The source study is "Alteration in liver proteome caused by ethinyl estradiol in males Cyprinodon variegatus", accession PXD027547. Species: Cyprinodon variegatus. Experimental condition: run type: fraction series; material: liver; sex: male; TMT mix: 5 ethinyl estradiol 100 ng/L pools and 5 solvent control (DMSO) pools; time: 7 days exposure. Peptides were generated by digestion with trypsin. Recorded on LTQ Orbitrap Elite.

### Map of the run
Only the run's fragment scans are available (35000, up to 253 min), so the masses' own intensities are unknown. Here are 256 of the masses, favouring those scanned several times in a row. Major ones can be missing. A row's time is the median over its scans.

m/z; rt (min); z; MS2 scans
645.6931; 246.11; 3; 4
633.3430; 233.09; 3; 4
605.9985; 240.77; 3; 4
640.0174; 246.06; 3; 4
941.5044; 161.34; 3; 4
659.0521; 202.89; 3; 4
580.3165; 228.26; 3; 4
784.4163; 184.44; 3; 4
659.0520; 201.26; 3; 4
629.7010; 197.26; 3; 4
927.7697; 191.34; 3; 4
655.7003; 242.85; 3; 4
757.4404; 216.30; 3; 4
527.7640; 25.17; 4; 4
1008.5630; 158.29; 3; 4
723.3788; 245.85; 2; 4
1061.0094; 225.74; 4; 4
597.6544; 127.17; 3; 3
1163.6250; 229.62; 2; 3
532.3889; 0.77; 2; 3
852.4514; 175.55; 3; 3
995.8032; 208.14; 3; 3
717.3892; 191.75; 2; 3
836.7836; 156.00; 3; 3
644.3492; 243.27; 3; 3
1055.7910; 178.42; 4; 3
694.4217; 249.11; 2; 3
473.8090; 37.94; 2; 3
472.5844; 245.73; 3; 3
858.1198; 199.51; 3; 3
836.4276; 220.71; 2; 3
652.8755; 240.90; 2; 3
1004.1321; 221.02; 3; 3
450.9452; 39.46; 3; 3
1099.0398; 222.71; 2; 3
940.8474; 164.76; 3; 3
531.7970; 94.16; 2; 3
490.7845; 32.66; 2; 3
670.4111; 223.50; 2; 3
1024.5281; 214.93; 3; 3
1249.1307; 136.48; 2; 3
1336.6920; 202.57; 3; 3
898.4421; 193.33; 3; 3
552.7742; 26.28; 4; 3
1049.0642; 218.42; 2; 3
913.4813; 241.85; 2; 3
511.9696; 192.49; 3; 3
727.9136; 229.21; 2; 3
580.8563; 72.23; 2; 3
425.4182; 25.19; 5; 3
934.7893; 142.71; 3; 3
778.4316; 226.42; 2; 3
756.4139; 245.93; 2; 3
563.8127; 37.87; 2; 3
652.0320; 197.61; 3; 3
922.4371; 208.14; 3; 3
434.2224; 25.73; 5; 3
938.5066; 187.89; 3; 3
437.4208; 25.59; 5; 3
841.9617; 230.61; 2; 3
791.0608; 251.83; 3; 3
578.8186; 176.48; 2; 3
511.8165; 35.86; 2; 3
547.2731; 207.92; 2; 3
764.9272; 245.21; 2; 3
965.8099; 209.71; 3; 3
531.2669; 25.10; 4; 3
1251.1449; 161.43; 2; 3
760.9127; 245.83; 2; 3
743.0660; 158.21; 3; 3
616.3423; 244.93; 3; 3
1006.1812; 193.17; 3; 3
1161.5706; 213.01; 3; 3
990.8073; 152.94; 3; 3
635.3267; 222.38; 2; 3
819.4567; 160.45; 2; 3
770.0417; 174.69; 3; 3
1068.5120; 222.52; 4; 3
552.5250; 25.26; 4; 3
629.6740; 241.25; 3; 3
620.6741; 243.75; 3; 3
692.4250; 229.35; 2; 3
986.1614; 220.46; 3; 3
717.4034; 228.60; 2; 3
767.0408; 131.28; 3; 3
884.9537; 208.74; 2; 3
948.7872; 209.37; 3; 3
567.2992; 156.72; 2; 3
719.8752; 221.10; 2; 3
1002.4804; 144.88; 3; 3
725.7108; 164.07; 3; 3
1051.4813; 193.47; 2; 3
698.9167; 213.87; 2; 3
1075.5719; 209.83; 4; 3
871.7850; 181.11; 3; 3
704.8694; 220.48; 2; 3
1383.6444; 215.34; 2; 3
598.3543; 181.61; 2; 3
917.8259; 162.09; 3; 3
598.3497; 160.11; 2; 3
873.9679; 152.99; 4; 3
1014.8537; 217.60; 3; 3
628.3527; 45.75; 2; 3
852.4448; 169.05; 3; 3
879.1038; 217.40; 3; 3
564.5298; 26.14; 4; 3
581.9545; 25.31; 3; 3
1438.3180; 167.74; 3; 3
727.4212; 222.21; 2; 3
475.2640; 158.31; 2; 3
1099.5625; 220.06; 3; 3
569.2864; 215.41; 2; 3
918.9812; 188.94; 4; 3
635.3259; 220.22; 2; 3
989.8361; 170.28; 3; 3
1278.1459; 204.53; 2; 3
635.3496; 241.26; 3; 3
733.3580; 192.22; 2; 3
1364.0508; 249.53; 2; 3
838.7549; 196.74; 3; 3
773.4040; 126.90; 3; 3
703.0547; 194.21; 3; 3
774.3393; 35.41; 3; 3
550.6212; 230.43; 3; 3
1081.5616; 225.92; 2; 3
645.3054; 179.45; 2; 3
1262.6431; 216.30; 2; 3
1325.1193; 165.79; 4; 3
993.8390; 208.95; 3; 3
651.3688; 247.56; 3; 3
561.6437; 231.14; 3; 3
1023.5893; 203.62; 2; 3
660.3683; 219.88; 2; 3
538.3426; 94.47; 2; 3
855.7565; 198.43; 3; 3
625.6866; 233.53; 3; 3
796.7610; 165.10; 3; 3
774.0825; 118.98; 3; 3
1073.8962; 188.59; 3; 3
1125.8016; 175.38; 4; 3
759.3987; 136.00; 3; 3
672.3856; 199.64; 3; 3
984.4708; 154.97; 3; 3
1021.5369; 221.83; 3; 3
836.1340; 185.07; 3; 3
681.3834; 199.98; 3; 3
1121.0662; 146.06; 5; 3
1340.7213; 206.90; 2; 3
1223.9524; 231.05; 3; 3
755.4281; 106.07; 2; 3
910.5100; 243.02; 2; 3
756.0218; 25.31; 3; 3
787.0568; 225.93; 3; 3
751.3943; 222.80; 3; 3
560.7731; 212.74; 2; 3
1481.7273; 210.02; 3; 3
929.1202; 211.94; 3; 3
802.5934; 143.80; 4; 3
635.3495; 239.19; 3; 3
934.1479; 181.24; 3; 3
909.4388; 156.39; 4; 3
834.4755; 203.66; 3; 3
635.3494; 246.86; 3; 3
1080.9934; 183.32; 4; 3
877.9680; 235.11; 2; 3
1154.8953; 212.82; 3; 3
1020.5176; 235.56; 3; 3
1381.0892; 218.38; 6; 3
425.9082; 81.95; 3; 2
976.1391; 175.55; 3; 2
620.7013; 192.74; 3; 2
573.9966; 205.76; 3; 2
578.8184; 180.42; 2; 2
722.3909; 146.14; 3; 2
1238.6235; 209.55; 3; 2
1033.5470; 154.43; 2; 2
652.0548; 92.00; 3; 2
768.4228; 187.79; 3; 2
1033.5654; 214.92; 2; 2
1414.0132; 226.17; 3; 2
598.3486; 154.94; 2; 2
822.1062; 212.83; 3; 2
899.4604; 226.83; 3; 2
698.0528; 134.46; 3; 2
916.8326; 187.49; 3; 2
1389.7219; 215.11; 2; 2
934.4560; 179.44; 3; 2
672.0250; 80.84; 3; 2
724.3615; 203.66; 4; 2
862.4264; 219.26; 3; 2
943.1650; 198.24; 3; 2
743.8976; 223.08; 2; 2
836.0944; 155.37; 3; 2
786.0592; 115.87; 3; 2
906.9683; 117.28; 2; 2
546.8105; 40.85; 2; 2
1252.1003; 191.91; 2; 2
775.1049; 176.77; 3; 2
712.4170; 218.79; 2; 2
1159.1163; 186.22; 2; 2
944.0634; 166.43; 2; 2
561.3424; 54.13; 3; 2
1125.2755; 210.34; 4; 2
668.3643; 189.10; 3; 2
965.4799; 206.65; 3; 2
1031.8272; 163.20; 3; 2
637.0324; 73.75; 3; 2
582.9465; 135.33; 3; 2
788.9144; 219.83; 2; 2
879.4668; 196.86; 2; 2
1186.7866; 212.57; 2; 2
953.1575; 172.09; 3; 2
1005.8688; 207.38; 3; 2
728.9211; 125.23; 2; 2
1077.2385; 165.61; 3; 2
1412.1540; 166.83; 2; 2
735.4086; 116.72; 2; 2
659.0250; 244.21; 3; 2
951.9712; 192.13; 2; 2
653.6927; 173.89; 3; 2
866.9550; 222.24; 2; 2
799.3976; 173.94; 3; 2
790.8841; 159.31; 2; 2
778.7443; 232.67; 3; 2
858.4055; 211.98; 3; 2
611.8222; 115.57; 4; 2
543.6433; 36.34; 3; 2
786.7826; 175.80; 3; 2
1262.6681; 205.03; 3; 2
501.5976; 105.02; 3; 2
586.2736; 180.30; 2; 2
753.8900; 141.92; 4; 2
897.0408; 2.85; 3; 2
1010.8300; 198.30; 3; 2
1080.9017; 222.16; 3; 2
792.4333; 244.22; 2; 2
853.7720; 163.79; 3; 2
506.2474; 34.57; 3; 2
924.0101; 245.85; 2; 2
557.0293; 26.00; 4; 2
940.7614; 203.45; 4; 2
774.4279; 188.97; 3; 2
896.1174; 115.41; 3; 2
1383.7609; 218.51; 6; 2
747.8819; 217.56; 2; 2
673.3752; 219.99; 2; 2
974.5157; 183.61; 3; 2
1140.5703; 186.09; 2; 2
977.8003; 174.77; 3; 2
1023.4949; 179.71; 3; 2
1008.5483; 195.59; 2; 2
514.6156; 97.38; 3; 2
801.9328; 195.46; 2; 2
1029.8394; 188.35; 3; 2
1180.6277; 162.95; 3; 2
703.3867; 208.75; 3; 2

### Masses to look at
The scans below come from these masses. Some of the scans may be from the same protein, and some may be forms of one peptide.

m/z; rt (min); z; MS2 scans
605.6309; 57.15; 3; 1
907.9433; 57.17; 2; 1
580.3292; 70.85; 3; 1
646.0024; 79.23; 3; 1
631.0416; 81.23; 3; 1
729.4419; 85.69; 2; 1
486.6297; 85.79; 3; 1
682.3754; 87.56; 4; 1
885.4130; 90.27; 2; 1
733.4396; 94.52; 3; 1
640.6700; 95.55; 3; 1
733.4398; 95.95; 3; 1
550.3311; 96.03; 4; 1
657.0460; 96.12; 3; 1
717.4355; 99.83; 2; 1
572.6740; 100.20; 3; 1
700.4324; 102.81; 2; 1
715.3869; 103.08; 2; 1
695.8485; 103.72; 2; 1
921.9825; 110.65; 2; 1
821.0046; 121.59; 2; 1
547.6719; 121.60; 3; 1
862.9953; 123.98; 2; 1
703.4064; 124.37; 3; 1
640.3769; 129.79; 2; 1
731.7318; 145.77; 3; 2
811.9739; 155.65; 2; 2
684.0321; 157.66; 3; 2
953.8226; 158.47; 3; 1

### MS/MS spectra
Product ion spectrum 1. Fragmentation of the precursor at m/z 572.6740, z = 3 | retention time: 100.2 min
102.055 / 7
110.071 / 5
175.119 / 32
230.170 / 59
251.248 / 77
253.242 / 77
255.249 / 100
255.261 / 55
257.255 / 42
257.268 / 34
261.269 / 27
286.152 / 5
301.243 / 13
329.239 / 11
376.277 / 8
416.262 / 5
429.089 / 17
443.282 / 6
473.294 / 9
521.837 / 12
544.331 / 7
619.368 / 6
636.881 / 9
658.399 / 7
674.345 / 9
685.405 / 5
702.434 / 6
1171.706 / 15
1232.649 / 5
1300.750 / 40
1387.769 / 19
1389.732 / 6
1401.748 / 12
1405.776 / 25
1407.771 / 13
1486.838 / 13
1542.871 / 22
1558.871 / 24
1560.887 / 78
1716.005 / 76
Likeliest peptide: [TMT6plex]-VNELK[TMT6plex]EELQR
Chance of being right: 0.99
From: Heterogeneous nuclear ribonucleoprotein U like 1 (A0A3Q2GG10)
Peak identities: 102.055 -> imm E; 175.119 -> y(1); 230.170 -> tag ion; 286.152 -> y(2)-NH3; 301.243 -> a(1); 329.239 -> b(1); 416.262 -> y(3); 443.282 -> b(2); 521.837 -> b(5)++; 544.331 -> a(3); 674.345 -> y(5); 685.405 -> b(4); 1171.706 -> b(6); 1300.750 -> b(7); 1387.769 -> y(9); 1716.005 -> prec

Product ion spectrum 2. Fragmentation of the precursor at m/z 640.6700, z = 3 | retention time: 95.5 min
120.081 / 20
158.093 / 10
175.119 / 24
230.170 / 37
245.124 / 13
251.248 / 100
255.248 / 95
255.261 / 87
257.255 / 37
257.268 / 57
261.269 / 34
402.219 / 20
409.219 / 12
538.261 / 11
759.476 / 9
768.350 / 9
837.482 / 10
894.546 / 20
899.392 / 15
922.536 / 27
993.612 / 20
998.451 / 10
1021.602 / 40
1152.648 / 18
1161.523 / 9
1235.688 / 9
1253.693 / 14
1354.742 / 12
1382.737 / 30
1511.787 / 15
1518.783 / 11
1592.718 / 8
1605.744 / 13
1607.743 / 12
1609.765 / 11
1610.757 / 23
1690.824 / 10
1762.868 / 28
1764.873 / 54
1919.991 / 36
Likeliest peptide: [TMT6plex]-GDK[TMT6plex]YVMTEEFSR
Chance of being right: 0.99
From: Protein disulfide-isomerase (A0A3Q2DYC6)
Peak identities: 120.081 -> imm F; 158.093 -> y(1)-NH3; 175.119 -> y(1); 230.170 -> tag ion; 245.124 -> y(2)-NH3; 402.219 -> b(2); 409.219 -> y(3); 538.261 -> y(4); 759.476 -> b(3); 768.350 -> y(6); 894.546 -> a(4); 899.392 -> y(7); 922.536 -> b(4); 993.612 -> a(5); 998.451 -> y(8); 1021.602 -> b(5); 1152.648 -> b(6); 1161.523 -> y(9); 1235.688 -> b(7)-H2O; 1253.693 -> b(7); 1354.742 -> a(8); 1382.737 -> b(8); 1511.787 -> b(9); 1518.783 -> y(10); 1919.991 -> prec

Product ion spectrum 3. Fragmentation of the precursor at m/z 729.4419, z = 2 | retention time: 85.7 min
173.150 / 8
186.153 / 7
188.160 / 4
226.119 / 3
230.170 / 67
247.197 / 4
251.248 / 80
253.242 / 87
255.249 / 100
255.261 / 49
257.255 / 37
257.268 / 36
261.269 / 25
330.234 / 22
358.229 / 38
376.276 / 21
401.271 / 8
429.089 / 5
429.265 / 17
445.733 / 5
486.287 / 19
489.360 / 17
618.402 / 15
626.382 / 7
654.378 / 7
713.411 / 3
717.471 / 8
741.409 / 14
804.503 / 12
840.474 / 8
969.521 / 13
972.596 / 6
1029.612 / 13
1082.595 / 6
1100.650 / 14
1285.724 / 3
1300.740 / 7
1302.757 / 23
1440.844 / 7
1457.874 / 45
Likeliest peptide: [TMT6plex]-QAGPASVELK[TMT6plex]
Chance of being right: 0.99
From: Protein disulfide-isomerase (A0A3Q2DYC6)
Peak identities: 226.119 -> int AGP; 230.170 -> tag ion; 330.234 -> a(1); 358.229 -> b(1); 376.276 -> y(1); 401.271 -> a(2); 429.265 -> b(2); 486.287 -> b(3); 489.360 -> y(2); 618.402 -> y(3); 626.382 -> a(5); 654.378 -> b(5); 713.411 -> a(6); 717.471 -> y(4); 741.409 -> b(6); 804.503 -> y(5); 840.474 -> b(7); 969.521 -> b(8); 972.596 -> y(7); 1029.612 -> y(8); 1082.595 -> b(9); 1100.650 -> y(9); 1457.874 -> prec

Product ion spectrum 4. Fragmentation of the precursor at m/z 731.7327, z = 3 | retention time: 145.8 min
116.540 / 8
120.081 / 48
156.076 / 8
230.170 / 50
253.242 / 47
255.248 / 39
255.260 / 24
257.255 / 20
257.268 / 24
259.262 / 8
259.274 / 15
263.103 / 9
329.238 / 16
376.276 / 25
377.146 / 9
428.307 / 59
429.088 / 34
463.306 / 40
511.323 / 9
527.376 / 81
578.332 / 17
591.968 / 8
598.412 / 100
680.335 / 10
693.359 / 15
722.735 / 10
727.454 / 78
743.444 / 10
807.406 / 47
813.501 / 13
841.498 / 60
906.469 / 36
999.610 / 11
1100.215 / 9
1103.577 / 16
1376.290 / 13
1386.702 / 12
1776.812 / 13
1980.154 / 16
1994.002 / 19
Likeliest peptide: [TMT6plex]-VVVAENFDAIVNDDSK[TMT6plex]
Chance of being right: 0.99
From: Protein disulfide-isomerase (A0A3Q2DYC6)
Peak identities: 120.081 -> imm F; 230.170 -> tag ion; 263.103 -> int FD; 329.238 -> b(1); 376.276 -> y(1); 377.146 -> int NFD; 428.307 -> b(2); 463.306 -> y(2); 527.376 -> b(3); 578.332 -> y(3); 598.412 -> b(4); 693.359 -> y(4); 727.454 -> b(5); 807.406 -> y(5); 813.501 -> a(6); 841.498 -> b(6); 906.469 -> y(6)

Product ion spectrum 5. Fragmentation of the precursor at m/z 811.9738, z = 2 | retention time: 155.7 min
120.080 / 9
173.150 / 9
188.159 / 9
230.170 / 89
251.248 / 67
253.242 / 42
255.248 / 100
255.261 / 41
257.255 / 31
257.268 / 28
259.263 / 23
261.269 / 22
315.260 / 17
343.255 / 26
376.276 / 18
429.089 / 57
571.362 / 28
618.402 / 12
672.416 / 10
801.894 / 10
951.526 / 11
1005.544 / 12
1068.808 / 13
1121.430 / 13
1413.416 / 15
Likeliest peptide: [TMT6plex]-LLDTAFDLEK[TMT6plex]
Chance of being right: 0.80
Runners-up: something unlisted (confidence 0.20)
From: 2-oxoglutarate dehydrogenase complex component E1 (A0A3Q2CVA0), if the peptide is right
Peak identities: 120.080 -> imm F; 230.170 -> tag ion; 315.260 -> a(1); 343.255 -> b(1); 376.276 -> y(1); 571.362 -> b(3); 618.402 -> y(3); 672.416 -> b(4); 951.526 -> y(6); 1005.544 -> b(7)

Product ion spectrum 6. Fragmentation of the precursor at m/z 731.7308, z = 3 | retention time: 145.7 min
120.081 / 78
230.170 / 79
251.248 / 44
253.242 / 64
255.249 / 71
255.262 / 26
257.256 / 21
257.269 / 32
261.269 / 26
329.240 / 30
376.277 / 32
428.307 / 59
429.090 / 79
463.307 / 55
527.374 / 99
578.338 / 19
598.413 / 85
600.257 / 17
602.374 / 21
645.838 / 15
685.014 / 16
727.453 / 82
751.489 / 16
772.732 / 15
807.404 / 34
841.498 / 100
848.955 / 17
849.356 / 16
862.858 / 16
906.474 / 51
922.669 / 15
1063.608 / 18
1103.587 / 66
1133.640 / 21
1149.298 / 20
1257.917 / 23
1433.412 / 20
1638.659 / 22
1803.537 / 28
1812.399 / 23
Same precursor as scan 4 and at about the same time. The peaks in common include scan 4's b(4), b(5), b(6), y(1), y(2), y(3), y(5) and y(6).
Likeliest peptide: [TMT6plex]-VVVAENFDAIVNDDSK[TMT6plex]
Chance of being right: 0.99
From: Protein disulfide-isomerase (A0A3Q2DYC6)
Peak identities: 120.081 -> imm F; 230.170 -> tag ion; 329.240 -> b(1); 376.277 -> y(1); 428.307 -> b(2); 463.307 -> y(2); 527.374 -> b(3); 578.338 -> y(3); 598.413 -> b(4); 727.453 -> b(5); 807.404 -> y(5); 841.498 -> b(6); 906.474 -> y(6); 1103.587 -> b(8)

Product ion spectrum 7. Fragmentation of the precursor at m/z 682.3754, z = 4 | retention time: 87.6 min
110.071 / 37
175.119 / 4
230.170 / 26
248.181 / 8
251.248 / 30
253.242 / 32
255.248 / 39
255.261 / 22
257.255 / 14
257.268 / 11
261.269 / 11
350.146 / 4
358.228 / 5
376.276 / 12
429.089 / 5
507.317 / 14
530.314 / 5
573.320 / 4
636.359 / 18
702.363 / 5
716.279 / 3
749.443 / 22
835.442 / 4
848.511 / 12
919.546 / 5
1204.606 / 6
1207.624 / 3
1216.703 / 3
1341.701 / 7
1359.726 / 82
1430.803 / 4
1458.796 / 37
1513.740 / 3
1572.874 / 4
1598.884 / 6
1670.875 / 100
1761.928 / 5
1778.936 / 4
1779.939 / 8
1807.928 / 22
Likeliest peptide: [TMT6plex]-QTNEQGK[TMT6plex]DVPDHAVLEMK[TMT6plex]
Chance of being right: 0.99
From: Heterogeneous nuclear ribonucleoprotein U like 1 (A0A3Q2GG10)
Peak identities: 110.071 -> imm H; 230.170 -> tag ion; 350.146 -> int PDH; 358.228 -> b(1); 376.276 -> y(1); 507.317 -> y(2); 530.314 -> int GK[TMT6plex]D; 573.320 -> b(3); 636.359 -> y(3); 702.363 -> b(4); 749.443 -> y(4); 848.511 -> y(5); 919.546 -> y(6); 1359.726 -> b(8); 1430.803 -> a(9); 1458.796 -> b(9); 1670.875 -> b(11); 1779.939 -> a(12); 1807.928 -> b(12)

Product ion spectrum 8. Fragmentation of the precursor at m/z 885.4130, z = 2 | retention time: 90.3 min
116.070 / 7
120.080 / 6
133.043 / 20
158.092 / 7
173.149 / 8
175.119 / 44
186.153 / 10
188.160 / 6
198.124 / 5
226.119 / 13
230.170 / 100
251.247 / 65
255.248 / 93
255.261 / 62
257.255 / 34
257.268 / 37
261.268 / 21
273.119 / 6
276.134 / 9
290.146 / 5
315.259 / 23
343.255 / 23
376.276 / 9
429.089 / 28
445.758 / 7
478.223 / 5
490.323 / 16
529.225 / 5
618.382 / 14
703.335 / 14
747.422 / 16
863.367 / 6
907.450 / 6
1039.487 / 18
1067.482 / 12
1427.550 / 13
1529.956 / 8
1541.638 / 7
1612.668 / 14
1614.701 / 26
Likeliest peptide: [TMT6plex]-LFQEC[Carbamidomethyl]C[Carbamidomethyl]PQSTDR
Chance of being right: 0.99
From: Heterogeneous nuclear ribonucleoprotein K (A0A3Q2DTJ8)
Peak identities: 120.080 -> imm F; 133.043 -> imm C(cam); 158.092 -> y(1)-NH3; 175.119 -> y(1); 230.170 -> tag ion; 273.119 -> y(2)-NH3; 290.146 -> y(2); 315.259 -> a(1); 343.255 -> b(1); 478.223 -> y(4); 490.323 -> b(2); 529.225 -> int PQSTD; 618.382 -> b(3); 703.335 -> y(6); 747.422 -> b(4); 863.367 -> y(7); 907.450 -> b(5); 1039.487 -> a(6); 1067.482 -> b(6); 1427.550 -> y(11)

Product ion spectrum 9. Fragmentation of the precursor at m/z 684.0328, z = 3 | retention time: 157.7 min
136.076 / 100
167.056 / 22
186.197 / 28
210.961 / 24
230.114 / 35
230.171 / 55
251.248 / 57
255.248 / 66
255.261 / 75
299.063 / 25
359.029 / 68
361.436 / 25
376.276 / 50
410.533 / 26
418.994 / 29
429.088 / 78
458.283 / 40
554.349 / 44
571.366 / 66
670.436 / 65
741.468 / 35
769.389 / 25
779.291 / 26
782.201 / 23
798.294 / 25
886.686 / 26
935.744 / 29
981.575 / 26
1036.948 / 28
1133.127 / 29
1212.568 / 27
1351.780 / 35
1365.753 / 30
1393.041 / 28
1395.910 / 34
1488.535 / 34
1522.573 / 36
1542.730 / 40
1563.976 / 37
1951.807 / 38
Likeliest peptide: [TMT6plex]-DLLVAYYDVDYDK[TMT6plex]
Chance of being right: 0.99
From: Protein disulfide-isomerase (A0A3Q2DYC6)
Peak identities: 136.076 -> imm Y; 230.171 -> tag ion; 376.276 -> y(1); 458.283 -> b(2); 571.366 -> b(3); 670.436 -> b(4); 741.468 -> b(5); 769.389 -> y(4)

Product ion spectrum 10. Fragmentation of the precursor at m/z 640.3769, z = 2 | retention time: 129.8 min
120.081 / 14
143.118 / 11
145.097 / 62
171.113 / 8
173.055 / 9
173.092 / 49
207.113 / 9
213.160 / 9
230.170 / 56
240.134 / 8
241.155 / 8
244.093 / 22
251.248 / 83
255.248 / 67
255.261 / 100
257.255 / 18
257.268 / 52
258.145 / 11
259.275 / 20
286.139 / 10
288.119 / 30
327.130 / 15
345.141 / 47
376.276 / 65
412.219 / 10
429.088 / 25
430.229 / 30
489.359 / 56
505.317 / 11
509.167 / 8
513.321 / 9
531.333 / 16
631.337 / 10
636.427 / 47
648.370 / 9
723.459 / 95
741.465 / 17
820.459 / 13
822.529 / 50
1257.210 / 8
Likeliest peptide: TADGIVSFLK[TMT6plex]
Chance of being right: 0.99
From: Protein disulfide-isomerase (A0A3Q2DYC6)
Peak identities: 120.081 -> imm F; 143.118 -> int GI-CO; 145.097 -> a(2); 171.113 -> int GI; 173.055 -> int DG; 173.092 -> b(2); 213.160 -> int IV; 230.170 -> tag ion; 244.093 -> int ADG; 286.139 -> int DGI; 288.119 -> b(3); 327.130 -> b(4)-H2O; 345.141 -> b(4); 376.276 -> y(1); 489.359 -> y(2); 636.427 -> y(3); 723.459 -> y(4); 822.529 -> y(5)

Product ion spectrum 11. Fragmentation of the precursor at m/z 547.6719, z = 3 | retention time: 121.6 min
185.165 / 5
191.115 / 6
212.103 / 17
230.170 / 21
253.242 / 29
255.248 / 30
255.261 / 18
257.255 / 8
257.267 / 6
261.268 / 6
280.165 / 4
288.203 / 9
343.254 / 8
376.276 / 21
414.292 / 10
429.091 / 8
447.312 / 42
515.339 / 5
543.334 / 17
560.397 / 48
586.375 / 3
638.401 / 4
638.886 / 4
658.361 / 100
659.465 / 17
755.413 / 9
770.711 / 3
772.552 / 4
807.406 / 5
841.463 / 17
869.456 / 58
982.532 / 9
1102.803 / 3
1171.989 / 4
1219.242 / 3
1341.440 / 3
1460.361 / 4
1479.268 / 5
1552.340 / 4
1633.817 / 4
Likeliest peptide: [TMT6plex]-LAEDPNIVIAK[TMT6plex]
Chance of being right: 0.99
From: Protein disulfide-isomerase (A0A3Q2DYC6)
Peak identities: 212.103 -> int PN; 230.170 -> tag ion; 343.254 -> b(1); 376.276 -> y(1); 414.292 -> b(2); 447.312 -> y(2); 515.339 -> a(3); 543.334 -> b(3); 560.397 -> y(3); 658.361 -> b(4); 659.465 -> y(4); 755.413 -> b(5); 772.552 -> y(5); 841.463 -> a(6); 869.456 -> b(6); 982.532 -> b(7)

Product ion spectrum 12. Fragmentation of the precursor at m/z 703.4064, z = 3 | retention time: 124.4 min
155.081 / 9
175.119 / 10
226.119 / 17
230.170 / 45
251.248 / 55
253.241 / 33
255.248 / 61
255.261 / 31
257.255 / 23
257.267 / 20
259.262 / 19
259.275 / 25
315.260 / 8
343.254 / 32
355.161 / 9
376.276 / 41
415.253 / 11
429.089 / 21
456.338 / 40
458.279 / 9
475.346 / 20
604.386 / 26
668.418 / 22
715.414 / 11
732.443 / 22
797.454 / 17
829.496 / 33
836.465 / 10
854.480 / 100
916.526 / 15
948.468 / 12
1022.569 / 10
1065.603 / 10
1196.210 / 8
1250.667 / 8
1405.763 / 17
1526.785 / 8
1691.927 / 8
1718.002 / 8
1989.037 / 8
Likeliest peptide: [TMT6plex]-LIPDEGPAAVSPQEVK[TMT6plex]
Chance of being right: 0.99
From: 2-oxoglutarate dehydrogenase complex component E1 (A0A3Q2CVA0)
Peak identities: 155.081 -> int GP; 226.119 -> int PQ; 230.170 -> tag ion; 315.260 -> a(1); 343.254 -> b(1); 355.161 -> int PQE; 376.276 -> y(1); 415.253 -> y(5)++; 456.338 -> b(2); 475.346 -> y(2); 604.386 -> y(3); 668.418 -> b(4); 715.414 -> y(4)-NH3; 732.443 -> y(4); 797.454 -> b(5); 829.496 -> y(5); 836.465 -> b(6)-H2O; 854.480 -> b(6); 916.526 -> y(6); 1022.569 -> b(8)

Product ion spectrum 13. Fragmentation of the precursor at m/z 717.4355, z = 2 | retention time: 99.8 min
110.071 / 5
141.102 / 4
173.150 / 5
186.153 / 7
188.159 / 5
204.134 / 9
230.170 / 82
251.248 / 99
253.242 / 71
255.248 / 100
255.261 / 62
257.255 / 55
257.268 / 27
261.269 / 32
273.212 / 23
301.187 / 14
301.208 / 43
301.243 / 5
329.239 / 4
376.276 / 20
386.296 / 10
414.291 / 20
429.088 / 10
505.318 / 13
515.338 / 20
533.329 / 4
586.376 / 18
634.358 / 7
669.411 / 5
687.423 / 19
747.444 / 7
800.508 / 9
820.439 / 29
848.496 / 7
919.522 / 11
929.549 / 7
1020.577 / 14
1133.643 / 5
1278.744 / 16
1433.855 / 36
Likeliest peptide: [TMT6plex]-AITATLEEK[TMT6plex]
Chance of being right: 0.99
From: Large ribosomal subunit protein uL13 (A0A3Q2GHB8)
Peak identities: 230.170 -> tag ion; 273.212 -> a(1); 301.208 -> b(1); 376.276 -> y(1); 386.296 -> a(2); 414.291 -> b(2); 505.318 -> y(2); 515.338 -> b(3); 586.376 -> b(4); 634.358 -> y(3); 669.411 -> b(5)-H2O; 687.423 -> b(5); 747.444 -> y(4); 800.508 -> b(6); 848.496 -> y(5); 919.522 -> y(6); 929.549 -> b(7); 1020.577 -> y(7); 1433.855 -> prec

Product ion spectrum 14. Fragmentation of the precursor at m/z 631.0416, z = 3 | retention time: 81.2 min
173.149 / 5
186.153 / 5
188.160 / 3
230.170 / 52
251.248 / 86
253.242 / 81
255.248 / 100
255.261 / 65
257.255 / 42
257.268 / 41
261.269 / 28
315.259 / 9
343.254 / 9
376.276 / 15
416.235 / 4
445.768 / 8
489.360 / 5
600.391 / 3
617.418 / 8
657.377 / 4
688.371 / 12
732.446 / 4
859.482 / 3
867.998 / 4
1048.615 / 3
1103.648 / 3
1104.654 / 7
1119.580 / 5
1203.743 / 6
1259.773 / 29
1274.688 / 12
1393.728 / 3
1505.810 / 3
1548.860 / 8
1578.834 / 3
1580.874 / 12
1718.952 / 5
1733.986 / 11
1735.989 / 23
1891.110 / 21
Likeliest peptide: [TMT6plex]-LTEDNK[TMT6plex]DQLK[TMT6plex]
Chance of being right: 0.90
From: Protein disulfide-isomerase (A0A3Q2DYC6)
Peak identities: 230.170 -> tag ion; 315.259 -> a(1); 343.254 -> b(1); 376.276 -> y(1); 489.360 -> y(2); 600.391 -> y(3)-NH3; 617.418 -> y(3); 688.371 -> b(4); 732.446 -> y(4); 1203.743 -> y(6); 1274.688 -> b(7); 1548.860 -> y(9); 1891.110 -> prec

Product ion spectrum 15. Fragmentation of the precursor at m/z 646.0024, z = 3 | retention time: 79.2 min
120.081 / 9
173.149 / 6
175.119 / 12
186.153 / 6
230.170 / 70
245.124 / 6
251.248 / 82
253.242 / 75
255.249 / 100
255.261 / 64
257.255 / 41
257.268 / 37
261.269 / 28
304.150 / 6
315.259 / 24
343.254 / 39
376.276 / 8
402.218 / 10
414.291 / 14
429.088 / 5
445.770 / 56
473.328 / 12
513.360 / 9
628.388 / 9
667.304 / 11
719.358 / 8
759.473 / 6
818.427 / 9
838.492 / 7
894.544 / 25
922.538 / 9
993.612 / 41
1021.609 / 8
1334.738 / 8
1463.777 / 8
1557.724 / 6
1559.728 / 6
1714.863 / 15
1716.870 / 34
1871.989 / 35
Relative to scan 2, this peptide measures about 16.00 Da heavier. The peaks in common include that scan's b(2), b(3), b(4), b(5) and y(1).
Likeliest peptide: [TMT6plex]-GDK[TMT6plex]YVM[Oxidation]TEEFSR
Chance of being right: 0.90
From: Protein disulfide-isomerase (A0A3Q2DYC6)
Peak identities: 120.081 -> imm F; 175.119 -> y(1); 230.170 -> tag ion; 245.124 -> y(2)-NH3; 402.218 -> b(2); 667.304 -> y(5); 759.473 -> b(3); 894.544 -> a(4); 922.538 -> b(4); 993.612 -> a(5); 1021.609 -> b(5); 1334.738 -> b(8)-CH4SO; 1463.777 -> b(9)-CH4SO

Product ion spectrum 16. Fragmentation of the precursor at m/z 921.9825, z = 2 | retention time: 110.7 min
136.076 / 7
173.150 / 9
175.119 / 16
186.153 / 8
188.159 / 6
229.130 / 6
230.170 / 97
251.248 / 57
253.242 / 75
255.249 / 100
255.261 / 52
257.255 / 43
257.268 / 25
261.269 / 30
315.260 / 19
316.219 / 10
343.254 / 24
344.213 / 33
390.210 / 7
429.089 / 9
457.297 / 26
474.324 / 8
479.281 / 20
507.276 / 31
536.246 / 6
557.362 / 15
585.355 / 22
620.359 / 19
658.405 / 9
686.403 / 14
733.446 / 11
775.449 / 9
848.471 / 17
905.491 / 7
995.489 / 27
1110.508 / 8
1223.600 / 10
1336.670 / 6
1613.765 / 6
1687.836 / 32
Likeliest peptide: [TMT6plex]-NYILDQTNVYGSAR
Chance of being right: 0.99
From: Heterogeneous nuclear ribonucleoprotein U like 1 (A0A3Q2GG10)
Peak identities: 136.076 -> imm Y; 175.119 -> y(1); 229.130 -> y(2)-NH3; 230.170 -> tag ion; 316.219 -> a(1); 344.213 -> b(1); 390.210 -> y(4); 479.281 -> a(2); 507.276 -> b(2); 536.246 -> y(5)-NH3; 620.359 -> b(3); 733.446 -> b(4); 848.471 -> b(5); 995.489 -> y(9); 1110.508 -> y(10); 1223.600 -> y(11)

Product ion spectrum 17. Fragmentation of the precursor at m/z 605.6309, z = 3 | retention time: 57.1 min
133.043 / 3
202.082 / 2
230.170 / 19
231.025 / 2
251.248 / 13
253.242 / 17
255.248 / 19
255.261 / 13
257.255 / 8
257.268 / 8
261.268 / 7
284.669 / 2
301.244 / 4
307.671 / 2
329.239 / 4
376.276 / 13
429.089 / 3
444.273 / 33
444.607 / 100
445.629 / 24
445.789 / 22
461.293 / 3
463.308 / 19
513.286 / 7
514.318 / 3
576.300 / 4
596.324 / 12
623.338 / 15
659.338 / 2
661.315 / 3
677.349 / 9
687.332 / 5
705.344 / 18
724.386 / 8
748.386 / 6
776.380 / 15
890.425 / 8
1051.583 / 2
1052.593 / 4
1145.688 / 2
Likeliest peptide: [TMT6plex]-VDC[Carbamidomethyl]TANSNTC[Carbamidomethyl]SK[TMT6plex]
Chance of being right: 0.99
From: Protein disulfide-isomerase (A0A3Q2DYC6)
Peak identities: 133.043 -> imm C(cam); 230.170 -> tag ion; 301.244 -> a(1); 329.239 -> b(1); 376.276 -> y(1); 463.308 -> y(2); 576.300 -> a(3); 623.338 -> y(3); 677.349 -> a(4); 687.332 -> b(4)-H2O; 705.344 -> b(4); 724.386 -> y(4); 748.386 -> a(5); 776.380 -> b(5); 890.425 -> b(6)

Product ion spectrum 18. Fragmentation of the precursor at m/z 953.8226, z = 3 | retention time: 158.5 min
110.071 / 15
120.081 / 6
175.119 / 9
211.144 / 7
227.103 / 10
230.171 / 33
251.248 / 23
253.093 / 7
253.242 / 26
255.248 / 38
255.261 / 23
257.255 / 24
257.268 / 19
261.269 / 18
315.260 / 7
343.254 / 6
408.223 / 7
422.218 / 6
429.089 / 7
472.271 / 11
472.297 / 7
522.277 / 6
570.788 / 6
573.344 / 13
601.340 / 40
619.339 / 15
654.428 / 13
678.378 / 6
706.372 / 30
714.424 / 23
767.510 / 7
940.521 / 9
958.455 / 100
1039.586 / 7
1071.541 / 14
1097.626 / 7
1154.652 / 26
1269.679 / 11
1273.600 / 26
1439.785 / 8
Likeliest peptide: [TMT6plex]-NQFSHDLSDFGLDGGSGELPVVAIR
Chance of being right: 0.99
From: Protein disulfide-isomerase (A0A3Q2DYC6)
Peak identities: 110.071 -> imm H; 120.081 -> imm F; 175.119 -> y(1); 211.144 -> int LP; 230.171 -> tag ion; 253.093 -> int HD; 422.218 -> b(5)++; 472.271 -> b(2); 570.788 -> b(8)-H2O++; 619.339 -> b(3); 654.428 -> y(6); 678.378 -> a(4); 706.372 -> b(4); 767.510 -> y(7); 958.455 -> b(6); 1071.541 -> b(7); 1097.626 -> y(11); 1154.652 -> y(12); 1269.679 -> y(13); 1273.600 -> b(9); 1439.785 -> y(15)
Probably mixed in: [TMT6plex]-IEEIPEVPLVVDDK[TMT6plex]VEGYK[TMT6plex], 3+, precursor 953.55. Ions: 472.297 -> b(2); 601.340 -> b(3); 714.424 -> b(4); 940.521 -> b(6); 1039.586 -> b(7)

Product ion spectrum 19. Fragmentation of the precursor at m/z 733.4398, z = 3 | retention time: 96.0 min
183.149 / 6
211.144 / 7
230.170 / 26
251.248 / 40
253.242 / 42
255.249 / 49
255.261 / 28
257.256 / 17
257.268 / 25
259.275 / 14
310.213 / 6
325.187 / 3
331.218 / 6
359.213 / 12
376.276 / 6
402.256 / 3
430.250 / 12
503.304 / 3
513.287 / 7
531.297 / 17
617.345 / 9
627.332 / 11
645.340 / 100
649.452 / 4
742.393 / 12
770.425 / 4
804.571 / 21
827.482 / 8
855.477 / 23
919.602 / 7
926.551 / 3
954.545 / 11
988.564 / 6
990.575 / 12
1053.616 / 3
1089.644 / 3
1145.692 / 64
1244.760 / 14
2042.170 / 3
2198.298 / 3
Likeliest peptide: [TMT6plex]-EATNPLVVPEDAK[TMT6plex]K[TMT6plex]
Chance of being right: 0.99
From: Protein disulfide-isomerase (A0A3Q2DYC6)
Peak identities: 183.149 -> int PL-CO; 211.144 -> int PL; 230.170 -> tag ion; 310.213 -> int PLV; 325.187 -> int NPL; 331.218 -> a(1); 359.213 -> b(1); 376.276 -> y(1); 402.256 -> a(2); 430.250 -> b(2); 503.304 -> a(3); 513.287 -> b(3)-H2O; 531.297 -> b(3); 617.345 -> a(4); 627.332 -> b(4)-H2O; 645.340 -> b(4); 742.393 -> b(5); 770.425 -> int PEDAK[TMT6plex]; 804.571 -> y(3); 827.482 -> a(6); 855.477 -> b(6); 919.602 -> y(4); 926.551 -> a(7); 954.545 -> b(7); 1053.616 -> b(8); 1145.692 -> y(6); 1244.760 -> y(7); 2198.298 -> prec

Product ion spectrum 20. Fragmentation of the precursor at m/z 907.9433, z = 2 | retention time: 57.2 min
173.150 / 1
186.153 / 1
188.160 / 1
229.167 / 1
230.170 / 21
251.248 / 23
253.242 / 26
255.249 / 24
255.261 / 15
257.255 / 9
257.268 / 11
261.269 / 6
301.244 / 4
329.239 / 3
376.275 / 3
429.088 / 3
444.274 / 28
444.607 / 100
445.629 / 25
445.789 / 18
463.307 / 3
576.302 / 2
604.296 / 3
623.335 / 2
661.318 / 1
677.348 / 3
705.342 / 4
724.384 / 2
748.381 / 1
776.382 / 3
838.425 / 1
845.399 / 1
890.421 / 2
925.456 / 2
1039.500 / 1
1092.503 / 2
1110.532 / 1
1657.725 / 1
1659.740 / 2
Same neutral mass as scan 17, in a different charge state and at about the same time. Recurring here: that scan's b(1), b(4), b(5), b(6), y(1), y(2), y(3) and y(4).
Likeliest peptide: [TMT6plex]-VDC[Carbamidomethyl]TANSNTC[Carbamidomethyl]SK[TMT6plex]
Chance of being right: 0.90
From: Protein disulfide-isomerase (A0A3Q2DYC6)
Peak identities: 230.170 -> tag ion; 301.244 -> a(1); 329.239 -> b(1); 376.275 -> y(1); 463.307 -> y(2); 576.302 -> a(3); 604.296 -> b(3); 623.335 -> y(3); 677.348 -> a(4); 705.342 -> b(4); 724.384 -> y(4); 748.381 -> a(5); 776.382 -> b(5); 838.425 -> y(5); 890.421 -> b(6); 925.456 -> y(6); 1039.500 -> y(7); 1110.532 -> y(8)

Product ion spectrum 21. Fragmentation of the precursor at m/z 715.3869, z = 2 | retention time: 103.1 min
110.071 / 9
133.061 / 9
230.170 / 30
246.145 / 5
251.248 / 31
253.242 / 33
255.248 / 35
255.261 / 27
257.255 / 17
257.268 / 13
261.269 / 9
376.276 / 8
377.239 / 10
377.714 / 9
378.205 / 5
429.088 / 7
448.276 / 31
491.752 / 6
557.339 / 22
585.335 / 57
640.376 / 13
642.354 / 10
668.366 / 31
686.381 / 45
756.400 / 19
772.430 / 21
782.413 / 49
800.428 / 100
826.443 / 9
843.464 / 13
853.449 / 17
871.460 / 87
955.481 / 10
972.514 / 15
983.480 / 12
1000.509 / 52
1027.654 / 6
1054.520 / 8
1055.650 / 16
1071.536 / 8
Likeliest peptide: [TMT6plex]-FAHTNAEALLN
Chance of being right: 0.99
From: Protein disulfide-isomerase (A0A3Q2DYC6)
Peak identities: 110.071 -> imm H; 133.061 -> y(1); 230.170 -> tag ion; 246.145 -> y(2); 377.239 -> b(1); 448.276 -> b(2); 491.752 -> y(9)++; 557.339 -> a(3); 585.335 -> b(3); 668.366 -> b(4)-H2O; 686.381 -> b(4); 772.430 -> a(5); 782.413 -> b(5)-H2O; 800.428 -> b(5); 843.464 -> a(6); 853.449 -> b(6)-H2O; 871.460 -> b(6); 972.514 -> a(7); 983.480 -> b(7)-NH3; 1000.509 -> b(7); 1054.520 -> b(8)-NH3; 1071.536 -> b(8)

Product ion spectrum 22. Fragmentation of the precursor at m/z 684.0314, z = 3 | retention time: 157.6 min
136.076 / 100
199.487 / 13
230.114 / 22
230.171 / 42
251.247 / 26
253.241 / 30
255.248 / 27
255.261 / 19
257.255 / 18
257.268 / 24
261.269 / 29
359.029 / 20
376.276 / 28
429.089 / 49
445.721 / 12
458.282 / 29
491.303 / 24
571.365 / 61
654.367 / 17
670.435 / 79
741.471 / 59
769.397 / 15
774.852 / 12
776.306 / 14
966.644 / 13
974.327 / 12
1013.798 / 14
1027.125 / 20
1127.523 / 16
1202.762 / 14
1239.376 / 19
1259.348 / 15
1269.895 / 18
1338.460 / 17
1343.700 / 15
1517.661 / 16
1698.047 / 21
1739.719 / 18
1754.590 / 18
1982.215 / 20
Same precursor as scan 9 and at about the same time. Recurring here: scan 9's b(2), b(3), b(4), b(5), y(1) and y(4).
Likeliest peptide: [TMT6plex]-DLLVAYYDVDYDK[TMT6plex]
Chance of being right: 0.99
From: Protein disulfide-isomerase (A0A3Q2DYC6)
Peak identities: 136.076 -> imm Y; 230.171 -> tag ion; 376.276 -> y(1); 458.282 -> b(2); 491.303 -> y(2); 571.365 -> b(3); 654.367 -> y(3); 670.435 -> b(4); 741.471 -> b(5); 769.397 -> y(4)

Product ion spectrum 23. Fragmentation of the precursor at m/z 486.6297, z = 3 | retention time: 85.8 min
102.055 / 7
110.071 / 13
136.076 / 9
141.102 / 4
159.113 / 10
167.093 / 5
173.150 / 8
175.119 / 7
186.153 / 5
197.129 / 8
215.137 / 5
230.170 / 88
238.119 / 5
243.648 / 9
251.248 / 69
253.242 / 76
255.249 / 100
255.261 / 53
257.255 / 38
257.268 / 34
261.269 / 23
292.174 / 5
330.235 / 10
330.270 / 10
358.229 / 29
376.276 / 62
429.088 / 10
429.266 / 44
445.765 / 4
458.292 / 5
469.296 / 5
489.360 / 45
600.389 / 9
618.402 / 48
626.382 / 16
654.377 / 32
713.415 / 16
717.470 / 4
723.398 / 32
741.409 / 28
Same neutral mass as scan 3, in a different charge state and at about the same time. Shared peaks include scan 3's b(1), b(2), b(5), b(6), y(1), y(2), y(3) and y(4).
Likeliest peptide: [TMT6plex]-QAGPASVELK[TMT6plex]
Chance of being right: 0.99
From: Protein disulfide-isomerase (A0A3Q2DYC6)
Peak identities: 102.055 -> imm E; 230.170 -> tag ion; 330.235 -> a(1); 358.229 -> b(1); 376.276 -> y(1); 429.266 -> b(2); 458.292 -> a(3); 489.360 -> y(2); 600.389 -> y(3)-H2O; 618.402 -> y(3); 626.382 -> a(5); 654.377 -> b(5); 713.415 -> a(6); 717.470 -> y(4); 723.398 -> b(6)-H2O; 741.409 -> b(6)

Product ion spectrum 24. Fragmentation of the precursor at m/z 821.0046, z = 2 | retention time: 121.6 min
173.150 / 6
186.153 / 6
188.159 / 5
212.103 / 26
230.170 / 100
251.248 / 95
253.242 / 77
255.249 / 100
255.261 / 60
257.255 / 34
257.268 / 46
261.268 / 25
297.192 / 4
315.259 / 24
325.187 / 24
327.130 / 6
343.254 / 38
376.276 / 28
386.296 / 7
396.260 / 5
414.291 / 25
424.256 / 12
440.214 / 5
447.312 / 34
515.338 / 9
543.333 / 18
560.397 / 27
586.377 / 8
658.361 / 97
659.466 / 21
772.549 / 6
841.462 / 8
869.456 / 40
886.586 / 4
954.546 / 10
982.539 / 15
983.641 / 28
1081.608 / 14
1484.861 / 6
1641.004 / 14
Same neutral mass as scan 11, at another charge and at about the same time. The peaks in common include that scan's b(4), b(6), b(7), y(1), y(2), y(3), y(4) and y(5).
Likeliest peptide: [TMT6plex]-LAEDPNIVIAK[TMT6plex]
Chance of being right: 0.99
From: Protein disulfide-isomerase (A0A3Q2DYC6)
Peak identities: 230.170 -> tag ion; 315.259 -> a(1); 325.187 -> int PNI; 327.130 -> int DPN; 343.254 -> b(1); 376.276 -> y(1); 386.296 -> a(2); 414.291 -> b(2); 424.256 -> int PNIV; 440.214 -> int DPNI; 447.312 -> y(2); 515.338 -> a(3); 543.333 -> b(3); 560.397 -> y(3); 658.361 -> b(4); 659.466 -> y(4); 772.549 -> y(5); 841.462 -> a(6); 869.456 -> b(6); 886.586 -> y(6); 954.546 -> a(7); 982.539 -> b(7); 983.641 -> y(7); 1081.608 -> b(8); 1641.004 -> prec

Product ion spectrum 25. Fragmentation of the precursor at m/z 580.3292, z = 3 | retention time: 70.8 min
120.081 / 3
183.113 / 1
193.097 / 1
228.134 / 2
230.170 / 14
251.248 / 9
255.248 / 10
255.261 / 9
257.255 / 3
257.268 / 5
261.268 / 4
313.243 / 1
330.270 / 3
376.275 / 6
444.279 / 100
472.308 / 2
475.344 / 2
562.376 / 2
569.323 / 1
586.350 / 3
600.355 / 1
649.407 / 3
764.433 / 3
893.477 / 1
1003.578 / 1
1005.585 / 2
Likeliest peptide: LNNK[TMT6plex]FEDSSVK[TMT6plex]
Chance of being right: 0.90
From: Protein disulfide-isomerase (A0A3Q2DYC6)
Peak identities: 120.081 -> imm F; 228.134 -> b(2); 230.170 -> tag ion; 376.275 -> y(1); 475.344 -> y(2); 562.376 -> y(3); 649.407 -> y(4); 764.433 -> y(5); 893.477 -> y(6)

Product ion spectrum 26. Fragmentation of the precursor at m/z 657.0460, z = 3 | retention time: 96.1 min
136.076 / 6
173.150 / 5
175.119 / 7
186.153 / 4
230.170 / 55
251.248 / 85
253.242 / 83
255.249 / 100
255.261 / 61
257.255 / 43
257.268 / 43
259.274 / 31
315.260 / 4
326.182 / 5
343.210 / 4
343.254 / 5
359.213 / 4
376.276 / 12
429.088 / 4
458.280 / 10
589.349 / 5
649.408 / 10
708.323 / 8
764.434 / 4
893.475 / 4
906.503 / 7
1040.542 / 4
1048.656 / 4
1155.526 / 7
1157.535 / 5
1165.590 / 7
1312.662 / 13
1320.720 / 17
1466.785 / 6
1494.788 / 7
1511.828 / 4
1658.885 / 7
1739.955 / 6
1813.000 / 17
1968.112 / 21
Relative to scan 25, the neutral mass is about 230.15 Da heavier. Shared peaks include scan 25's y(1), y(4), y(5) and y(6). Shifted by that mass: scan 25's b(2) to 458.280.
Likeliest peptide: [TMT6plex]-LN[Deamidated]NK[TMT6plex]FEDSSVK[TMT6plex]
Chance of being right: 0.90
From: Protein disulfide-isomerase (A0A3Q2DYC6)
Peak identities: 230.170 -> tag ion; 315.260 -> a(1); 343.254 -> b(1); 376.276 -> y(1); 458.280 -> b(2); 649.408 -> y(4); 764.434 -> y(5); 893.475 -> y(6); 1040.542 -> y(7); 1320.720 -> b(7); 1466.785 -> a(9); 1494.788 -> b(9)

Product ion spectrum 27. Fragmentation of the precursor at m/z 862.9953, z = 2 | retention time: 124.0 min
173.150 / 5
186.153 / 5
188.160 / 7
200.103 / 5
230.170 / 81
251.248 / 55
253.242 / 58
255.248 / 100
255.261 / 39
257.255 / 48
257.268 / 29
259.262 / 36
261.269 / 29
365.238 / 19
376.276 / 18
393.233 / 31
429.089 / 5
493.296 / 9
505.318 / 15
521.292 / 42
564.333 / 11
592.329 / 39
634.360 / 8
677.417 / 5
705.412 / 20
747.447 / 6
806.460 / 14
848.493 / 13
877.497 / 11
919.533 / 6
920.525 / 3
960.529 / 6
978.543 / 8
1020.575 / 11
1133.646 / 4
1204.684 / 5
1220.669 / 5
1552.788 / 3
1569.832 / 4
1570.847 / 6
Compared with scan 13, the neutral mass is about 291.12 Da heavier. Recurring here: that scan's y(1), y(2), y(3), y(4), y(5), y(6) and y(7). Shifted by that mass: scan 13's b(1) to 592.329 (b(3) here), b(2) to 705.412 (b(4) here), b(3) to 806.460 (b(5) here), b(4) to 877.497 (b(6) here), b(5) to 978.543 (b(7) here).
Likeliest peptide: [TMT6plex]-YQAITATLEEK[TMT6plex]
Chance of being right: 0.99
From: Large ribosomal subunit protein uL13 (A0A3Q2GHB8)
Peak identities: 230.170 -> tag ion; 365.238 -> a(1); 376.276 -> y(1); 393.233 -> b(1); 493.296 -> a(2); 505.318 -> y(2); 521.292 -> b(2); 564.333 -> a(3); 592.329 -> b(3); 634.360 -> y(3); 677.417 -> a(4); 705.412 -> b(4); 747.447 -> y(4); 806.460 -> b(5); 848.493 -> y(5); 877.497 -> b(6); 919.533 -> y(6); 960.529 -> b(7)-H2O; 978.543 -> b(7); 1020.575 -> y(7); 1220.669 -> b(9)

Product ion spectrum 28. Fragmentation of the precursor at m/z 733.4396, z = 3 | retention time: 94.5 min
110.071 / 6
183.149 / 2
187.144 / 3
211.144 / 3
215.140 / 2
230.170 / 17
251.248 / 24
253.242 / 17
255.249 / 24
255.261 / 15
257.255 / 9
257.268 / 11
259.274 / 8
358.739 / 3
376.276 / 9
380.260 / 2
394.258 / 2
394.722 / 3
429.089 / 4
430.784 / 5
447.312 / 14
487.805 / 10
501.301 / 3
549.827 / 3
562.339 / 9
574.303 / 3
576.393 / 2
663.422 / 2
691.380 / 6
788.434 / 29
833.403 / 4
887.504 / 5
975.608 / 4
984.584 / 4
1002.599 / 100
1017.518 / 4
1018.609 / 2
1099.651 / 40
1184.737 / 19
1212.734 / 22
Likeliest peptide: [TMT6plex]-K[TMT6plex]EATNPLVVPEDAK[TMT6plex]
Chance of being right: 0.99
From: Protein disulfide-isomerase (A0A3Q2DYC6)
Peak identities: 183.149 -> int PL-CO; 211.144 -> int PL; 230.170 -> tag ion; 358.739 -> b(2)++; 376.276 -> y(1); 394.258 -> b(3)++; 394.722 -> y(5)++; 447.312 -> y(2); 562.339 -> y(3); 691.380 -> y(4); 788.434 -> y(5); 887.504 -> y(6); 984.584 -> b(5)-H2O; 1002.599 -> b(5); 1099.651 -> b(6); 1184.737 -> a(7); 1212.734 -> b(7)

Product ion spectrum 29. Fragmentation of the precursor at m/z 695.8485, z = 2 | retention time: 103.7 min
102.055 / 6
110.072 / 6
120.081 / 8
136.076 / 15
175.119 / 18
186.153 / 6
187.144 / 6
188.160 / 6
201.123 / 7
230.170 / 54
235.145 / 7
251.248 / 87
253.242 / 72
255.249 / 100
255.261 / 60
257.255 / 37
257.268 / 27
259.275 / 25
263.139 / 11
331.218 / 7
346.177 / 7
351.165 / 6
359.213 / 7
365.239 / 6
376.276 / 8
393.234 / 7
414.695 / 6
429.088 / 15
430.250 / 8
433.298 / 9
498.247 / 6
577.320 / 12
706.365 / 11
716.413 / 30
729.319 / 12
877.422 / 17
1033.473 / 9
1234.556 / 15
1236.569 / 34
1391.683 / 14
Likeliest peptide: [TMT6plex]-YVMTEEFSR
Chance of being right: 0.90
From: Protein disulfide-isomerase (A0A3Q2DYC6)
Peak identities: 102.055 -> imm E; 120.081 -> imm F; 136.076 -> imm Y; 175.119 -> y(1); 230.170 -> tag ion; 365.239 -> a(1); 393.234 -> b(1)

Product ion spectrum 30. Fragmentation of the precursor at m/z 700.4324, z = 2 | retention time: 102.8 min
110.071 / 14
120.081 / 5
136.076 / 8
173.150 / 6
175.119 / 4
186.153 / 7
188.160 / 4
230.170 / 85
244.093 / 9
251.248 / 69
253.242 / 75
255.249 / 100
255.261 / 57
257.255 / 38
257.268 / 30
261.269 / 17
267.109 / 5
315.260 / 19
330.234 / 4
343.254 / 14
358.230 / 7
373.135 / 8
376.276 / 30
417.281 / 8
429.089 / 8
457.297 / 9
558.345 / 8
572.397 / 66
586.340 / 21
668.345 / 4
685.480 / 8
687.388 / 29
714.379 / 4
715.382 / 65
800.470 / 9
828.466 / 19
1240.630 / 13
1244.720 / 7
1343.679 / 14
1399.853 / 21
Likeliest peptide: [TMT6plex]-INEEIPVK[TMT6plex]
Chance of being right: 0.99
From: Heterogeneous nuclear ribonucleoprotein U like 1 (A0A3Q2GG10)
Peak identities: 230.170 -> tag ion; 315.260 -> a(1); 343.254 -> b(1); 373.135 -> int NEE; 376.276 -> y(1); 457.297 -> b(2); 558.345 -> a(3); 572.397 -> y(3); 586.340 -> b(3); 685.480 -> y(4); 687.388 -> a(4); 715.382 -> b(4); 800.470 -> a(5); 828.466 -> b(5); 1399.853 -> prec

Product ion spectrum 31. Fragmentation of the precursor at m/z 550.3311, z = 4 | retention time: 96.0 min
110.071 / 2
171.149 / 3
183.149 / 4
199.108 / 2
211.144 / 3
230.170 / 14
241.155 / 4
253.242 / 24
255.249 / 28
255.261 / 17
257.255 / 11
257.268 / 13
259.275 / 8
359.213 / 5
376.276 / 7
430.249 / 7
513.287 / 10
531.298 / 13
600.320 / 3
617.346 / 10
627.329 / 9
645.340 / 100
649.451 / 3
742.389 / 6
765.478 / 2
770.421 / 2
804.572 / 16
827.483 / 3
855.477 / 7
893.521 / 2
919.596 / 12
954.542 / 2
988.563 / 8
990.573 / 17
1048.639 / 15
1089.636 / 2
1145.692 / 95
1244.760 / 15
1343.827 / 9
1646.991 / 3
The same neutral mass as scan 19, in a different charge state and at about the same time. Recurring here: scan 19's b(5), b(6), b(7), y(1), y(3), y(4), y(6) and y(7).
Likeliest peptide: [TMT6plex]-EATNPLVVPEDAK[TMT6plex]K[TMT6plex]
Chance of being right: 0.99
From: Protein disulfide-isomerase (A0A3Q2DYC6)
Peak identities: 183.149 -> int PL-CO; 211.144 -> int PL; 230.170 -> tag ion; 359.213 -> b(1); 376.276 -> y(1); 430.249 -> b(2); 513.287 -> b(3)-H2O; 531.298 -> b(3); 617.346 -> a(4); 627.329 -> b(4)-H2O; 645.340 -> b(4); 742.389 -> b(5); 770.421 -> int PEDAK[TMT6plex]; 804.572 -> y(3); 827.483 -> a(6); 855.477 -> b(6); 919.596 -> y(4); 954.542 -> b(7); 1048.639 -> y(5); 1145.692 -> y(6); 1244.760 -> y(7); 1343.827 -> y(8)

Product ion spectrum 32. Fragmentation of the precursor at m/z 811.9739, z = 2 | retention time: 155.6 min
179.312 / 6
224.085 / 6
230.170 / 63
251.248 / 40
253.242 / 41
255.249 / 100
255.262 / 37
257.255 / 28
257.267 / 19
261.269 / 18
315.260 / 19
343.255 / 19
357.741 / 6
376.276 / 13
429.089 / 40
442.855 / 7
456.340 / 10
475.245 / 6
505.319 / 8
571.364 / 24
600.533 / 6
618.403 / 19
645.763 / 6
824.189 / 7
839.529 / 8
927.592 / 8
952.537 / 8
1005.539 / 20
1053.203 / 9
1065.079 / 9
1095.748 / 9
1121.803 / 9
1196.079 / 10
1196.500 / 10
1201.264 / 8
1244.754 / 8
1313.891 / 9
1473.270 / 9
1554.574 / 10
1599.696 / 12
Likeliest peptide: [TMT6plex]-LLDTAFDLEK[TMT6plex]
Chance of being right: 0.85
Runners-up: something unlisted (confidence 0.15)
From: 2-oxoglutarate dehydrogenase complex component E1 (A0A3Q2CVA0)
Peak identities: 230.170 -> tag ion; 315.260 -> a(1); 343.255 -> b(1); 376.276 -> y(1); 456.340 -> b(2); 505.319 -> y(2); 571.364 -> b(3); 618.403 -> y(3); 1005.539 -> b(7)

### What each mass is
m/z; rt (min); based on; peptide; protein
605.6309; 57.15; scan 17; [TMT6plex]-VDC[Carbamidomethyl]TANSNTC[Carbamidomethyl]SK[TMT6plex]; Protein disulfide-isomerase (A0A3Q2DYC6)
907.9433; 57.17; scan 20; [TMT6plex]-VDC[Carbamidomethyl]TANSNTC[Carbamidomethyl]SK[TMT6plex]; Protein disulfide-isomerase (A0A3Q2DYC6)
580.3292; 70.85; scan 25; LNNK[TMT6plex]FEDSSVK[TMT6plex]; Protein disulfide-isomerase (A0A3Q2DYC6)
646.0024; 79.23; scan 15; [TMT6plex]-GDK[TMT6plex]YVM[Oxidation]TEEFSR; Protein disulfide-isomerase (A0A3Q2DYC6)
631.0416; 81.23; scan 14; [TMT6plex]-LTEDNK[TMT6plex]DQLK[TMT6plex]; Protein disulfide-isomerase (A0A3Q2DYC6)
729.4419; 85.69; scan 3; [TMT6plex]-QAGPASVELK[TMT6plex]; Protein disulfide-isomerase (A0A3Q2DYC6)
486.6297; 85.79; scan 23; [TMT6plex]-QAGPASVELK[TMT6plex]; Protein disulfide-isomerase (A0A3Q2DYC6)
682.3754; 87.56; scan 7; [TMT6plex]-QTNEQGK[TMT6plex]DVPDHAVLEMK[TMT6plex]; Heterogeneous nuclear ribonucleoprotein U like 1 (A0A3Q2GG10)
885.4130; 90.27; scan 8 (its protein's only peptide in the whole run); [TMT6plex]-LFQEC[Carbamidomethyl]C[Carbamidomethyl]PQSTDR; Heterogeneous nuclear ribonucleoprotein K (A0A3Q2DTJ8) (rests on one peptide)
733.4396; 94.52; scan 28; [TMT6plex]-K[TMT6plex]EATNPLVVPEDAK[TMT6plex]; Protein disulfide-isomerase (A0A3Q2DYC6)
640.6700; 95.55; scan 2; [TMT6plex]-GDK[TMT6plex]YVMTEEFSR; Protein disulfide-isomerase (A0A3Q2DYC6)
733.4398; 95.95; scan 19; [TMT6plex]-EATNPLVVPEDAK[TMT6plex]K[TMT6plex]; Protein disulfide-isomerase (A0A3Q2DYC6)
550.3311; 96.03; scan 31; [TMT6plex]-EATNPLVVPEDAK[TMT6plex]K[TMT6plex]; Protein disulfide-isomerase (A0A3Q2DYC6)
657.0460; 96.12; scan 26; [TMT6plex]-LN[Deamidated]NK[TMT6plex]FEDSSVK[TMT6plex]; Protein disulfide-isomerase (A0A3Q2DYC6)
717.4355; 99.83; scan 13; [TMT6plex]-AITATLEEK[TMT6plex]; Large ribosomal subunit protein uL13 (A0A3Q2GHB8)
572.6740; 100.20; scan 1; [TMT6plex]-VNELK[TMT6plex]EELQR; Heterogeneous nuclear ribonucleoprotein U like 1 (A0A3Q2GG10)
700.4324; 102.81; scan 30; [TMT6plex]-INEEIPVK[TMT6plex]; Heterogeneous nuclear ribonucleoprotein U like 1 (A0A3Q2GG10)
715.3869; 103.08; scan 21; [TMT6plex]-FAHTNAEALLN; Protein disulfide-isomerase (A0A3Q2DYC6)
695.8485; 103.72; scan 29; [TMT6plex]-YVMTEEFSR; Protein disulfide-isomerase (A0A3Q2DYC6)
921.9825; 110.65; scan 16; [TMT6plex]-NYILDQTNVYGSAR; Heterogeneous nuclear ribonucleoprotein U like 1 (A0A3Q2GG10)
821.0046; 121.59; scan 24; [TMT6plex]-LAEDPNIVIAK[TMT6plex]; Protein disulfide-isomerase (A0A3Q2DYC6)
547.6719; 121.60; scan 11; [TMT6plex]-LAEDPNIVIAK[TMT6plex]; Protein disulfide-isomerase (A0A3Q2DYC6)
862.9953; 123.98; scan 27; [TMT6plex]-YQAITATLEEK[TMT6plex]; Large ribosomal subunit protein uL13 (A0A3Q2GHB8)
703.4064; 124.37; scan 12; [TMT6plex]-LIPDEGPAAVSPQEVK[TMT6plex]; 2-oxoglutarate dehydrogenase complex component E1 (A0A3Q2CVA0)
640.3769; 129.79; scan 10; TADGIVSFLK[TMT6plex]; Protein disulfide-isomerase (A0A3Q2DYC6)
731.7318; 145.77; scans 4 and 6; [TMT6plex]-VVVAENFDAIVNDDSK[TMT6plex]; Protein disulfide-isomerase (A0A3Q2DYC6)
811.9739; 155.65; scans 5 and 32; [TMT6plex]-LLDTAFDLEK[TMT6plex]; 2-oxoglutarate dehydrogenase complex component E1 (A0A3Q2CVA0)
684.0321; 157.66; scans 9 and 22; [TMT6plex]-DLLVAYYDVDYDK[TMT6plex]; Protein disulfide-isomerase (A0A3Q2DYC6)
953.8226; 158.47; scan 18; [TMT6plex]-NQFSHDLSDFGLDGGSGELPVVAIR; Protein disulfide-isomerase (A0A3Q2DYC6)

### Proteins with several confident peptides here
- Scans 1, 7, 16 and 30: 4 peptides of Heterogeneous nuclear ribonucleoprotein U like 1 (A0A3Q2GG10). These scans cover residues 10-19, 179-186, 417-430 and 461-478 of its 717 residues.
- Scans 2, 3, 4, 6, 9, 10, 11, 14, 15, 17, 18, 19, 20, 21, 22, 23, 24, 25, 26, 28, 29 and 31: 14 peptides of Protein disulfide-isomerase (A0A3Q2DYC6). These scans cover residues 72-83, 109-118, 120-129, 173-183, 198-208, 234-243, 246-258, 292-316, 320-331, 367-382, 410-420 and 469-483 of its 494 residues.
- Scans 12 and 32: 2 peptides of 2-oxoglutarate dehydrogenase complex component E1 (A0A3Q2CVA0). These scans cover residues 692-707 and 817-826 of its 835 residues. Scan 5 may belong here too.
- Scans 13 and 27: 2 peptides of Large ribosomal subunit protein uL13 (A0A3Q2GHB8). These scans cover residues 129-139 of its 183 residues.